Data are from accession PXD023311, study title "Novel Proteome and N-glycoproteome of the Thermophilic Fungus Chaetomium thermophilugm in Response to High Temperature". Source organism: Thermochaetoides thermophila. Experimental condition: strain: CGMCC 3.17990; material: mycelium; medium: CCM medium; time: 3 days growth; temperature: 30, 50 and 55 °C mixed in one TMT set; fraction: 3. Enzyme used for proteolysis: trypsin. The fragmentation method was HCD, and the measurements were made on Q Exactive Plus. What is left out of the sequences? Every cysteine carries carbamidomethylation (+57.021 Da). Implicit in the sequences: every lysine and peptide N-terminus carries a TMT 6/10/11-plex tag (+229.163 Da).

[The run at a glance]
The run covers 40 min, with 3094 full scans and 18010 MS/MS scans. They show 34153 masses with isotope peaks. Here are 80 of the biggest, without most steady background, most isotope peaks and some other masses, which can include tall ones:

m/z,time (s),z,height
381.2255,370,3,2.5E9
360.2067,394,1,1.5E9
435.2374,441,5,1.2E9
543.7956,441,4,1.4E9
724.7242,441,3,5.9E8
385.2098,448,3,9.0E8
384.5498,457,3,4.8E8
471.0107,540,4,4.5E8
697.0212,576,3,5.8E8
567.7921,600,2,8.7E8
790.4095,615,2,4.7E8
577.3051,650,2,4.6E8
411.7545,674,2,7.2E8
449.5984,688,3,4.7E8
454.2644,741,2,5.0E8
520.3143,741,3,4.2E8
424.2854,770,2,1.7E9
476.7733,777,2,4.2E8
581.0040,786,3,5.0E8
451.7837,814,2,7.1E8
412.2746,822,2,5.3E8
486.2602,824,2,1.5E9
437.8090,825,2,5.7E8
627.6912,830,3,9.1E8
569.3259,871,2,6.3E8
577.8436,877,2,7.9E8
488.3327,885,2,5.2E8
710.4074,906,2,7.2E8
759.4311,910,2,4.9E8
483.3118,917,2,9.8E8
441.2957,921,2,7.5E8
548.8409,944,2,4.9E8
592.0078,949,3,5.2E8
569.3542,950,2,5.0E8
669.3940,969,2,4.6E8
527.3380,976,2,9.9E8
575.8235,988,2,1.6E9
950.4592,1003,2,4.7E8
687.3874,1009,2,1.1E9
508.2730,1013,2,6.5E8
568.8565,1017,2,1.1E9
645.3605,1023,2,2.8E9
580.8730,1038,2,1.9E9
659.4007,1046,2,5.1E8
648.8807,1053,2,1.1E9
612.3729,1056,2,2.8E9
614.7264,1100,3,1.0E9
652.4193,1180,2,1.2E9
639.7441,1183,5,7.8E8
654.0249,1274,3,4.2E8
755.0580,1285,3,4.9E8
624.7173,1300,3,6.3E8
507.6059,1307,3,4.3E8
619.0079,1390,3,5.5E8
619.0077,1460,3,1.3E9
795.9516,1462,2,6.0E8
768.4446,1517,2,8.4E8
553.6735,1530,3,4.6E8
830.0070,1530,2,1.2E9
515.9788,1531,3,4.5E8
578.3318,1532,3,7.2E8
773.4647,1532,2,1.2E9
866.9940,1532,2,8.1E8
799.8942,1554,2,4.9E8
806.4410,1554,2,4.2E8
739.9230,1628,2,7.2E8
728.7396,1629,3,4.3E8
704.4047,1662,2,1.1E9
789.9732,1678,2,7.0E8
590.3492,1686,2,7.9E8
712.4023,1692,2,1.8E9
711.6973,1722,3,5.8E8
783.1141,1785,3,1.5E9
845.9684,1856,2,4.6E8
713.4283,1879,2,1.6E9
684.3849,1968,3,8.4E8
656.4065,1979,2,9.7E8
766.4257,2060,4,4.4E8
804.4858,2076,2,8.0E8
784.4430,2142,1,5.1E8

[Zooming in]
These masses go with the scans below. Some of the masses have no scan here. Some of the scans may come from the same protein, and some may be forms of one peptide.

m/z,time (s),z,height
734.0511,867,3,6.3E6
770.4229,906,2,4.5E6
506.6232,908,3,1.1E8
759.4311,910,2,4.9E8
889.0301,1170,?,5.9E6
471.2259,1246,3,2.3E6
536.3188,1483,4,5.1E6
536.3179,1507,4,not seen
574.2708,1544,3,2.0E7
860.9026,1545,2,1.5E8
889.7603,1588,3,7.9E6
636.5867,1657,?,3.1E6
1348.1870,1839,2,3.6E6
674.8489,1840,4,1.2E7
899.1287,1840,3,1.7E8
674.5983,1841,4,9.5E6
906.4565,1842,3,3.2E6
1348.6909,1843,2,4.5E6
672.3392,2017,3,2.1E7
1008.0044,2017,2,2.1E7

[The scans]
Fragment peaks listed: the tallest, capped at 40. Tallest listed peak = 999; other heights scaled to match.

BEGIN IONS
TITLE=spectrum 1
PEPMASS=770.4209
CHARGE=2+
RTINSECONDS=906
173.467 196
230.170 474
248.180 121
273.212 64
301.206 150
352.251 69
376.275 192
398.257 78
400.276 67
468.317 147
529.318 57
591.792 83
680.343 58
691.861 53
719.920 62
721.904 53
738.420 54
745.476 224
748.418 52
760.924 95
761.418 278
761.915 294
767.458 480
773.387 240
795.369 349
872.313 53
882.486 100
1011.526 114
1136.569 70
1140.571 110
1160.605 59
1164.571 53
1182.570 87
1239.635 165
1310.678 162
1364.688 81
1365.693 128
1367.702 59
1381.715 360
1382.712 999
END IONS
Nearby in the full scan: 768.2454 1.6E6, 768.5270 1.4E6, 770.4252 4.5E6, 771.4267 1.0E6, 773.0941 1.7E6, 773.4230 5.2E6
Call: AVEEDGVNVK, carrying a sodium ion in place of a proton (+21.982 Da) at an undetermined site
Estimated probability: 0.90
Runners-up: none found
Fragment annotation:
tag ion	230.170
a1+	273.212
b1+	301.206
y1+	376.275
b2+	400.276
b3+	529.318
y5+	745.476
parent-H2O++	761.418
parent-NH3++	761.915
b5+	795.369
y6+	882.486
y7+	1011.526
a9+	1136.569
y8+	1140.571
b9+	1164.571
y9+	1239.635

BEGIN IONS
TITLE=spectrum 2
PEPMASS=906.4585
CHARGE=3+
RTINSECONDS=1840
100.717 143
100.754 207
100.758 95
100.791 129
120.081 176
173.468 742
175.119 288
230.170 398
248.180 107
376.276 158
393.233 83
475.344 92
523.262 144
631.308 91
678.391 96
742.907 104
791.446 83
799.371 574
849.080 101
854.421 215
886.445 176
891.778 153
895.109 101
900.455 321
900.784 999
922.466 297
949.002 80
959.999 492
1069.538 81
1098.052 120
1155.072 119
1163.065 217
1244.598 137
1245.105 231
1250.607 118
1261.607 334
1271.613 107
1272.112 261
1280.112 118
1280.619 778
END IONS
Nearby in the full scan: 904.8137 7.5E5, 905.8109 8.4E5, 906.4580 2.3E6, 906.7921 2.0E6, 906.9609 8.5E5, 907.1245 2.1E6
Call: YGGLLNKEEFTADFENYAR plus a sodium ion in place of a proton (+21.982 Da), site not determined
Estimated probability: 0.40
Runners-up: another sequence or form (confidence 0.60)
Fragment annotation:
F immonium	120.081
y1+	175.119
tag ion	230.170
b1+	393.233
y4+	523.262
b8++	678.391
b9++	742.907
y6+	799.371
parent-H2O+++	900.455
parent-NH3+++	900.784
b13++	959.999
b15++	1098.052
b16++	1155.072
y18++	1163.065
b18++	1272.112

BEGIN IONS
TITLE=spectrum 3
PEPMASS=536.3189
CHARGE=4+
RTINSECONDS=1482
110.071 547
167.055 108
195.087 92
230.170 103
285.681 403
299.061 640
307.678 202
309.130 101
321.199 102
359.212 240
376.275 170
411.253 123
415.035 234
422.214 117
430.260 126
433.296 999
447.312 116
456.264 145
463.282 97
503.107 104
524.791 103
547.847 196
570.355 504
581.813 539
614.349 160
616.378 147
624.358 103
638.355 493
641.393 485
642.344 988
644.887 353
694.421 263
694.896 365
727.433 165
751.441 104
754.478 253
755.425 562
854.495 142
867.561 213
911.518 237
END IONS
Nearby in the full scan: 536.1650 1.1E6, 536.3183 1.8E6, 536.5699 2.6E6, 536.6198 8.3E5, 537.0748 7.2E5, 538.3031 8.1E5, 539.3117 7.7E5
Call: EPWIVGHNILIAHGK
Estimated probability: 0.99
Runners-up: none found
Fragment annotation:
H immonium	110.071
internal GH	195.087
tag ion	230.170
y3++	285.681
internal GHN	309.130
y4++	321.199
b1+	359.212
y1+	376.275
y9+++	411.253
internal GHNI	422.214
y10+++	430.260
y2+	433.296
b2+	456.264
y11+++	463.282
b7++	524.791
y8++	547.847
y3+	570.355
b8++	581.813
a3+	614.349
y9++	616.378
b9++	638.355
y4+	641.393
b3+	642.344
y10++	644.887
y11++	694.421
b10++	694.896
a4+	727.433
b11++	751.441
y5+	754.478
b4+	755.425
b5+	854.495
y6+	867.561
b6+	911.518

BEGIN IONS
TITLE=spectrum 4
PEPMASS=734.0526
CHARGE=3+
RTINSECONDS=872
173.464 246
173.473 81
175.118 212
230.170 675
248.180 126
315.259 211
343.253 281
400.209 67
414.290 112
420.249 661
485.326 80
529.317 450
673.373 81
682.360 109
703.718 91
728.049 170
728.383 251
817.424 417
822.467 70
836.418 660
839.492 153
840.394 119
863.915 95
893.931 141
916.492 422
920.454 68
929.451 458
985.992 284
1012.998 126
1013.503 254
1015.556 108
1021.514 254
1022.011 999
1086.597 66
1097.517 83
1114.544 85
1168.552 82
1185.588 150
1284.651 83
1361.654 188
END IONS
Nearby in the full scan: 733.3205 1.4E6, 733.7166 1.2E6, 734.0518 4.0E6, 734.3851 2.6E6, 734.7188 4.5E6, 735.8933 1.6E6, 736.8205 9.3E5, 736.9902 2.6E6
Call: unknown

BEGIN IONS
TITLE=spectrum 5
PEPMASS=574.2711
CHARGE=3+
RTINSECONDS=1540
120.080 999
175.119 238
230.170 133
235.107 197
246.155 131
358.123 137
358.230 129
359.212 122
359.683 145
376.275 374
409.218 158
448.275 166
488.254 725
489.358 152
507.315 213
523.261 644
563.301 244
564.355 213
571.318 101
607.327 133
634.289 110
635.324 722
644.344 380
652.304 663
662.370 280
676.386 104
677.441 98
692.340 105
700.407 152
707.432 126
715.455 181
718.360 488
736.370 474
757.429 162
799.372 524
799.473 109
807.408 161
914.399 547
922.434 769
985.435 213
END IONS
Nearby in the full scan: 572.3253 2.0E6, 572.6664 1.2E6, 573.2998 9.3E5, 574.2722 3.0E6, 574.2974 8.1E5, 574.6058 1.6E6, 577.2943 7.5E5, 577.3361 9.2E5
Call: EEFTADFENYAR
Estimated probability: 0.99
Runners-up: none found
Fragment annotation:
F immonium	120.080
y1+	175.119
tag ion	230.170
internal YA	235.107
y2+	246.155
b1+	359.212
y3+	409.218
b2+	488.254
y4+	523.261
a3+	607.327
y5-H2O+	634.289
b3+	635.324
y5+	652.304
b4-H2O+	718.360
b4+	736.370
y6+	799.372
b5+	807.408
y7+	914.399
b6+	922.434
y8+	985.435

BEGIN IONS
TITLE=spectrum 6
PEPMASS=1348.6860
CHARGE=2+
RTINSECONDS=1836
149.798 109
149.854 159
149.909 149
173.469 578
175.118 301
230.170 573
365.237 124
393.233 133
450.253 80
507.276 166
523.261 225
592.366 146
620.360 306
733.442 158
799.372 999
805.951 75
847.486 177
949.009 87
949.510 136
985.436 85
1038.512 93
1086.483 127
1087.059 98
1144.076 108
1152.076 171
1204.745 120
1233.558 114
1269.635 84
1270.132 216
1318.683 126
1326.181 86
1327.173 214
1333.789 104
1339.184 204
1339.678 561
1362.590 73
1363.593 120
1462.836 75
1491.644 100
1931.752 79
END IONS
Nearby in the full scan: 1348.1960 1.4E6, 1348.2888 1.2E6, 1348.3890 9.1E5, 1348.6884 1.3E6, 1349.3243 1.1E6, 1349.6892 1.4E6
Call: YGGLLNKEEFTADFENYAR via the M+1 peak
Estimated probability: 0.99
Runners-up: none found
Fragment annotation:
y1+	175.118
tag ion	230.170
a1+	365.237
b1+	393.233
b2+	450.253
b3+	507.276
y4+	523.261
a4+	592.366
b4+	620.360
b5+	733.442
y6+	799.372
b6+	847.486
b13++	949.009
b13++ isotope	949.510
y8+	985.436
y15++	1038.512
y9+	1086.483
b15++	1087.059
b16++	1144.076
y18++	1152.076
b7+	1204.745
y10+	1233.558
b8+	1333.789
parent-H2O++	1339.184
parent-NH3++	1339.678
y11+	1362.590
y11+ isotope	1363.593
b9+	1462.836
y12+	1491.644

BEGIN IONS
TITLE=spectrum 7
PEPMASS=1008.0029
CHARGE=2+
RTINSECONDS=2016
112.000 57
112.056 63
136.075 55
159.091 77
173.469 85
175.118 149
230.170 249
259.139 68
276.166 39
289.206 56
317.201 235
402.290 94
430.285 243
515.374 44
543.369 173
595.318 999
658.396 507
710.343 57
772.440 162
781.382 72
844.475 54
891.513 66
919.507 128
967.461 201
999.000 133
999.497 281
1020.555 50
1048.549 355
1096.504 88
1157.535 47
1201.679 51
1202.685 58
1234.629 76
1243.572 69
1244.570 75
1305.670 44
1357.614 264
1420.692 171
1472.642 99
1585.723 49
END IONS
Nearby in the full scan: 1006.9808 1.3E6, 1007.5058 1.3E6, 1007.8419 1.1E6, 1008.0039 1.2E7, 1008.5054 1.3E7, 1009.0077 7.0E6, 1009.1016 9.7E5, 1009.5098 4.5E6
Call: SLLDNFEWADGYVTR
Estimated probability: 0.99
Runners-up: none found
Fragment annotation:
Y immonium	136.075
W immonium	159.091
y1+	175.118
tag ion	230.170
y2-NH3+	259.139
y2+	276.166
a1+	289.206
b1+	317.201
a2+	402.290
b2+	430.285
a3+	515.374
b3+	543.369
y5+	595.318
b4+	658.396
y6+	710.343
b5+	772.440
y7+	781.382
a6+	891.513
b6+	919.507
y8+	967.461
parent-H2O++	999.000
parent-NH3++	999.497
a7+	1020.555
b7+	1048.549
y9+	1096.504
b8+	1234.629
y10+	1243.572
y10+ isotope	1244.570
b9+	1305.670
y11+	1357.614
b10+	1420.692
y12+	1472.642
y13+	1585.723

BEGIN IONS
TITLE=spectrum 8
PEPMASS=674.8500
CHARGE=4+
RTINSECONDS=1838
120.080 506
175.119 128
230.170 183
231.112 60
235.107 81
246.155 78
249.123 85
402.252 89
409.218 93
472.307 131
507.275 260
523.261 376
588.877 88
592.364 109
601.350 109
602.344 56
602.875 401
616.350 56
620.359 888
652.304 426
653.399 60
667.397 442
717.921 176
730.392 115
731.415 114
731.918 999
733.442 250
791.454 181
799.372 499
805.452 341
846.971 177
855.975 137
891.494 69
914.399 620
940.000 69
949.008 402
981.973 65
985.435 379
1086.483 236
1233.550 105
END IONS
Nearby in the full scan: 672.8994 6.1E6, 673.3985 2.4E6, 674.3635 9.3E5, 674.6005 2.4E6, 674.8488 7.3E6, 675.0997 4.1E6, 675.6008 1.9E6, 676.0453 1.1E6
Call: YGGLLNKEEFTADFENYAR via the M+1 peak
Estimated probability: 0.99
Runners-up: none found
Fragment annotation:
F immonium	120.080
y1+	175.119
tag ion	230.170
internal FT-H2O	231.112
internal YA	235.107
y2+	246.155
internal FT	249.123
y3+	409.218
internal NK	472.307
b3+	507.275
y4+	523.261
a4+	592.364
internal NKE	601.350
b4-H2O+	602.344
b7++	602.875
internal KEE	616.350
b4+	620.359
y5+	652.304
b8++	667.397
internal NKEE	730.392
b9++	731.918
b5+	733.442
y6+	799.372
b10++	805.452
b11-H2O++	846.971
b11++	855.975
b12++	891.494
y7+	914.399
b13-H2O++	940.000
b13++	949.008
y14++	981.973
y8+	985.435
y9+	1086.483
y10+	1233.550

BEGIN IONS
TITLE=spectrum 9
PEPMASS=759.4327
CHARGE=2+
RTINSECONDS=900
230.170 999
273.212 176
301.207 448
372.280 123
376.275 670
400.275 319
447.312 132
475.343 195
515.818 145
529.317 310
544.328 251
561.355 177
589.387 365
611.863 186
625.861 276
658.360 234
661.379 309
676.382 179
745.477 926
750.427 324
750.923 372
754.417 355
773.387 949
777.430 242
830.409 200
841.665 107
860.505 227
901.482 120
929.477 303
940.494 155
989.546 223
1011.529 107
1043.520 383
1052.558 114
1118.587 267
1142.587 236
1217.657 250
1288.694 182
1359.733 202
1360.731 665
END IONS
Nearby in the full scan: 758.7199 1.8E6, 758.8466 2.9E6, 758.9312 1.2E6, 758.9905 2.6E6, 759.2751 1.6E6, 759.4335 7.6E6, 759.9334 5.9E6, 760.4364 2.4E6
Against scan 1, the neutral mass is about 21.98 Da lighter. Shared peaks include that scan's b1+, b2+, b3+, y1+ and y5+. Shifted by that mass: scan 1's b5+ to 773.387, b9+ to 1142.587, y6+ to 860.505, y7+ to 989.546, y8+ to 1118.587.
Call: AVEEDGVNVK
Estimated probability: 0.99
Runners-up: none found
Fragment annotation:
tag ion	230.170
a1+	273.212
b1+	301.207
a2+	372.280
y1+	376.275
b2+	400.275
y2+	475.343
b3+	529.317
y3+	589.387
b4+	658.360
y5+	745.477
parent-H2O++	750.427
parent-NH3++	750.923
b5+	773.387
b6+	830.409
y6+	860.505
a7+	901.482
b7+	929.477
y7+	989.546
b8+	1043.520
y8+	1118.587
b9+	1142.587
y9+	1217.657

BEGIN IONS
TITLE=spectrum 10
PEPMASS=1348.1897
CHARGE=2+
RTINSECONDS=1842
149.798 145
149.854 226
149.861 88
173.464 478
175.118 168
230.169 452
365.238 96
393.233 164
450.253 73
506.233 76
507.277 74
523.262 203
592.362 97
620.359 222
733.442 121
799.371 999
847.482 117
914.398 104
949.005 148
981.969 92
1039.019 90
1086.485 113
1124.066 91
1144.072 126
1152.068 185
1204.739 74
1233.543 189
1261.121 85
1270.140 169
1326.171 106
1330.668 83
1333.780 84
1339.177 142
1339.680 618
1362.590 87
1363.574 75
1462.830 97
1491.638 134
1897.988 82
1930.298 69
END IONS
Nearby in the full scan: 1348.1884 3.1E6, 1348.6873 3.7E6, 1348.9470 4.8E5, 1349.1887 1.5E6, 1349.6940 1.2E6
Relative to scan 5, the neutral mass is about 974.57 Da heavier. Recurring here: scan 5's y1+, y4+, y6+ and y7+. Shifted by that mass: scan 5's b1+ to 1333.780 (b8+ here), b2+ to 1462.830 (b9+ here).
Call: YGGLLNKEEFTADFENYAR
Estimated probability: 0.99
Runners-up: none found
Fragment annotation:
y1+	175.118
tag ion	230.169
a1+	365.238
b1+	393.233
b2+	450.253
y4-NH3+	506.233
b3+	507.277
y4+	523.262
a4+	592.362
b4+	620.359
b5+	733.442
y6+	799.371
b6+	847.482
y7+	914.398
b13++	949.005
y14++	981.969
y9+	1086.485
b16++	1144.072
y18++	1152.068
b7+	1204.739
y10+	1233.543
b18++	1261.121
b8+	1333.780
parent-H2O++	1339.177
parent-NH3++	1339.680
y11+	1362.590
b9+	1462.830
y12+	1491.638

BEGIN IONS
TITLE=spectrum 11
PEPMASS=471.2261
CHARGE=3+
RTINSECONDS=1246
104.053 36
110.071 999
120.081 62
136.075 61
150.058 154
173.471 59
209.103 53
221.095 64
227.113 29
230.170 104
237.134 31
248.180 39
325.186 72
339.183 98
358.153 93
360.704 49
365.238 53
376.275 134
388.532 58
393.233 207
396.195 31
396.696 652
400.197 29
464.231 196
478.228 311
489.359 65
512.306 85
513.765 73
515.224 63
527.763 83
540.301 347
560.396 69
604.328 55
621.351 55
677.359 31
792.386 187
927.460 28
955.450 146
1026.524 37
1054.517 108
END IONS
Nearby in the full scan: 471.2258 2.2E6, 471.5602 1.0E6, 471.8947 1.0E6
Call: YFHDYVHAM
Estimated probability: 0.99
Runners-up: none found
Fragment annotation:
M immonium	104.053
H immonium	110.071
F immonium	120.081
Y immonium	136.075
y1+	150.058
internal HA	209.103
y2+	221.095
tag ion	230.170
internal VH	237.134
b3++	339.183
y3+	358.153
a1+	365.238
b1+	393.233
b4++	396.696
internal YVH	400.197
b5++	478.228
a2+	512.306
internal HDYV	515.224
b6++	527.763
b2+	540.301
b3+	677.359
b4+	792.386
a5+	927.460
b5+	955.450
a6+	1026.524
b6+	1054.517

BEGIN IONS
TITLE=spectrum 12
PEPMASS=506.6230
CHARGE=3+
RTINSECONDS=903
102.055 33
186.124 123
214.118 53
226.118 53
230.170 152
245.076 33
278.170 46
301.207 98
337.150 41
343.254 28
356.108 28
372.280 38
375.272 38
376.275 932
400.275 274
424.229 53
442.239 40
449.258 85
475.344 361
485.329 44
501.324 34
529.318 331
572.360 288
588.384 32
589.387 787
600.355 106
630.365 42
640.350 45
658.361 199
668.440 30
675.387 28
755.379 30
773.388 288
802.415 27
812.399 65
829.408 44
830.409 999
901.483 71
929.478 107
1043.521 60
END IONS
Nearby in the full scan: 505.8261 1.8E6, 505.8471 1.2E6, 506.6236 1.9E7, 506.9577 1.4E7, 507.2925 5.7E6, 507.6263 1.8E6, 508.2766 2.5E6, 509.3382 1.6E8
The same neutral mass as scan 9, in a different charge state and at about the same time. The peaks in common include that scan's b4+, b5+, b6+, b7+, b8+, y1+, y2+ and y3+.
Call: AVEEDGVNVK
Estimated probability: 0.99
Runners-up: none found
Fragment annotation:
E immonium	102.055
internal VN-CO	186.124
internal VN	214.118
tag ion	230.170
internal ED	245.076
b1+	301.207
a2+	372.280
y1+	376.275
b2+	400.275
y2+	475.344
a3+	501.324
b3+	529.318
y3-NH3+	572.360
y3+	589.387
a4+	630.365
b4-H2O+	640.350
b4+	658.361
b5-H2O+	755.379
b5+	773.388
a6+	802.415
b6-H2O+	812.399
b6+	830.409
a7+	901.483
b7+	929.478
b8+	1043.521

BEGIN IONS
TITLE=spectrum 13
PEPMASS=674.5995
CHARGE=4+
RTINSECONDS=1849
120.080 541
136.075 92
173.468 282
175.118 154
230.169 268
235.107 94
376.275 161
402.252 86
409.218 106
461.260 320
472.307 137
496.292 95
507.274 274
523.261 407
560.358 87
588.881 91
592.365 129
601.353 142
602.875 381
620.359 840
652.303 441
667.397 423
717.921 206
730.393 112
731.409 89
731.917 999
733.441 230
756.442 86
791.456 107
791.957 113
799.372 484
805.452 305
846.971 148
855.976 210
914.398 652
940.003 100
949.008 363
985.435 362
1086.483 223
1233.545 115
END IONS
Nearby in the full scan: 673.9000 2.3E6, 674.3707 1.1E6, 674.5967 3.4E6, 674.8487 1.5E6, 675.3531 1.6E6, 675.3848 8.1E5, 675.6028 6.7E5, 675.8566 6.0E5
Same neutral mass as scan 10, at another charge and at about the same time. Shared peaks include that scan's b5+, b13++, y1+, y4+, y6+, y7+, y9+ and y10+.
Call: YGGLLNKEEFTADFENYAR
Estimated probability: 0.99
Runners-up: none found
Fragment annotation:
F immonium	120.080
Y immonium	136.075
y1+	175.118
tag ion	230.169
internal YA	235.107
y3+	409.218
internal NK	472.307
b3+	507.274
y4+	523.261
a4+	592.365
internal NKE	601.353
b7++	602.875
b4+	620.359
y5+	652.303
b8++	667.397
internal NKEE	730.393
b9++	731.917
b5+	733.441
y6+	799.372
b10++	805.452
b11-H2O++	846.971
b11++	855.976
y7+	914.398
b13-H2O++	940.003
b13++	949.008
y8+	985.435
y9+	1086.483
y10+	1233.545

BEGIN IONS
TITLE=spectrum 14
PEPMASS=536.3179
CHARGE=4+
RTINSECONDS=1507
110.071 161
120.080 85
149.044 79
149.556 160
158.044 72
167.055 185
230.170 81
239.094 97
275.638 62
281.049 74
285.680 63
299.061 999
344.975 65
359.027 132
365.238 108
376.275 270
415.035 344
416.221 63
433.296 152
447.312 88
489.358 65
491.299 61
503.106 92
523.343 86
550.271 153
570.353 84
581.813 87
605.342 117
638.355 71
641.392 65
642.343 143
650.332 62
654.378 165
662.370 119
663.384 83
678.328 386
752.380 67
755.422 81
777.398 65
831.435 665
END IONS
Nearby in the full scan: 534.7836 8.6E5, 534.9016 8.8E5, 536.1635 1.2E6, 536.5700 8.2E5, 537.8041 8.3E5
The same precursor as scan 3 and at about the same time. Shared peaks include that scan's b4+, b8++, b9++, y1+, y2+, y3+, y3++ and y4+.
Call: EPWIVGHNILIAHGK
Estimated probability: 0.99
Runners-up: none found
Fragment annotation:
H immonium	110.071
tag ion	230.170
y3++	285.680
y1+	376.275
y2+	433.296
y3+	570.353
b8++	581.813
b9++	638.355
y4+	641.392
b3+	642.343
b4+	755.422

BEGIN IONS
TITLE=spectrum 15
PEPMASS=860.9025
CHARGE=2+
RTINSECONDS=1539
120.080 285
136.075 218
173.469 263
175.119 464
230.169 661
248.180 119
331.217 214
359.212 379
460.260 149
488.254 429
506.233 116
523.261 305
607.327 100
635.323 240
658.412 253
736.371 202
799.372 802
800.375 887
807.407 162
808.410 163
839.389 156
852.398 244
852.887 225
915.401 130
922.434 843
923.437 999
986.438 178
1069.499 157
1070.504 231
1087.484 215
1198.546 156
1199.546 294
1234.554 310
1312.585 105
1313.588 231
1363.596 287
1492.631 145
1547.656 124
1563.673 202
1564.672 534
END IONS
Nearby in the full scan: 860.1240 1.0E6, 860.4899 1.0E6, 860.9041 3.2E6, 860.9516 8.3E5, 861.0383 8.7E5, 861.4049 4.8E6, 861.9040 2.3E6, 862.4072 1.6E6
The same neutral mass as scan 5, in a different charge state and at about the same time. Recurring here: that scan's b2+, b3+, b4+, b5+, b6+, y1+, y4+ and y6+.
Call: EEFTADFENYAR
Estimated probability: 0.99
Runners-up: none found
Fragment annotation:
F immonium	120.080
Y immonium	136.075
y1+	175.119
tag ion	230.169
a1+	331.217
b1+	359.212
a2+	460.260
b2+	488.254
y4-NH3+	506.233
y4+	523.261
a3+	607.327
b3+	635.323
b4+	736.371
y6+	799.372
b5+	807.407
b5+ isotope	808.410
b6+	922.434
b7+	1069.499
b8+	1198.546
b9+	1312.585

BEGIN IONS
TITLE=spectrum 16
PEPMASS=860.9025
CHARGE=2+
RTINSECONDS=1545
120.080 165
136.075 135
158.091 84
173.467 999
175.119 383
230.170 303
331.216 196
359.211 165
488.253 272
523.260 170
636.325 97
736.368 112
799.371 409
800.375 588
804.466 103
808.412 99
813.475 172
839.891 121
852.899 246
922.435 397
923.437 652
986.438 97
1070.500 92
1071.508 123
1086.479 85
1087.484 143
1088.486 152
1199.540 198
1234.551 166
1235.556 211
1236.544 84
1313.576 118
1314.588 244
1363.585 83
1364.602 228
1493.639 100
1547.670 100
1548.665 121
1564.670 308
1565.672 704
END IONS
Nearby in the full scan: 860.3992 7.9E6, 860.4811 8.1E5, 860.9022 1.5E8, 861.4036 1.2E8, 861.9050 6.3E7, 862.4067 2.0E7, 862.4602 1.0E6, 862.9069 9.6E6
The same precursor as scan 15 and at about the same time. Shared peaks include scan 15's b1+, b2+, b4+, b6+, y1+, y4+ and y6+.
Call: EEFTADFENYAR
Estimated probability: 0.99
Runners-up: none found
Fragment annotation:
F immonium	120.080
Y immonium	136.075
y1-NH3+	158.091
y1+	175.119
tag ion	230.170
a1+	331.216
b1+	359.211
b2+	488.253
y4+	523.260
b4+	736.368
y6+	799.371
b6+	922.435
y9+	1086.479

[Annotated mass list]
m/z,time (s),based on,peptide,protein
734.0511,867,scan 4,no label,-
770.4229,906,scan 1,AVEEDGVNVK with a sodium ion in place of a proton (+21.982 Da) (unlocalised),beta-glucosidase (G0SHK8)
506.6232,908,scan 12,AVEEDGVNVK,beta-glucosidase (G0SHK8)
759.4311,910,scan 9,AVEEDGVNVK,beta-glucosidase (G0SHK8)
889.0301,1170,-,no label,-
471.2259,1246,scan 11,YFHDYVHAM,beta-glucosidase (G0SHK8)
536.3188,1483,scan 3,EPWIVGHNILIAHGK,beta-glucosidase (G0SHK8)
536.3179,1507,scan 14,EPWIVGHNILIAHGK,beta-glucosidase (G0SHK8)
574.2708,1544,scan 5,EEFTADFENYAR,beta-glucosidase (G0SHK8)
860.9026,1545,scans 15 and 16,EEFTADFENYAR,beta-glucosidase (G0SHK8)
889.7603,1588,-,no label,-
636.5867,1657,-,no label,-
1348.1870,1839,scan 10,YGGLLNKEEFTADFENYAR,beta-glucosidase (G0SHK8)
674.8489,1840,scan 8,YGGLLNKEEFTADFENYAR via the M+1 peak,beta-glucosidase (G0SHK8)
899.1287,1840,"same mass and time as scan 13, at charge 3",YGGLLNKEEFTADFENYAR,beta-glucosidase (G0SHK8)
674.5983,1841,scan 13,YGGLLNKEEFTADFENYAR,beta-glucosidase (G0SHK8)
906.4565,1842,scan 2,"YGGLLNKEEFTADFENYAR plus a sodium ion in place of a proton (+21.982 Da), site not determined (only a guess)","beta-glucosidase (G0SHK8), if the peptide is right"
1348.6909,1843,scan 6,YGGLLNKEEFTADFENYAR via the M+1 peak,beta-glucosidase (G0SHK8)
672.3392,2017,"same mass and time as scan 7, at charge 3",SLLDNFEWADGYVTR,beta-glucosidase (G0SHK8)
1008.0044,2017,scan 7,SLLDNFEWADGYVTR,beta-glucosidase (G0SHK8)

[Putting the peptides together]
- Scans 1, 3, 5, 6, 7, 8, 9, 10, 11, 12, 13, 14, 15 and 16: 6 peptides of beta-glucosidase (CTHT_0070390, G0SHK8, Chaetomium thermophilum). These scans cover residues 131-149, 199-213, 402-410, 413-422 and 428-442 of its 500 residues. Scan 2 may belong here too.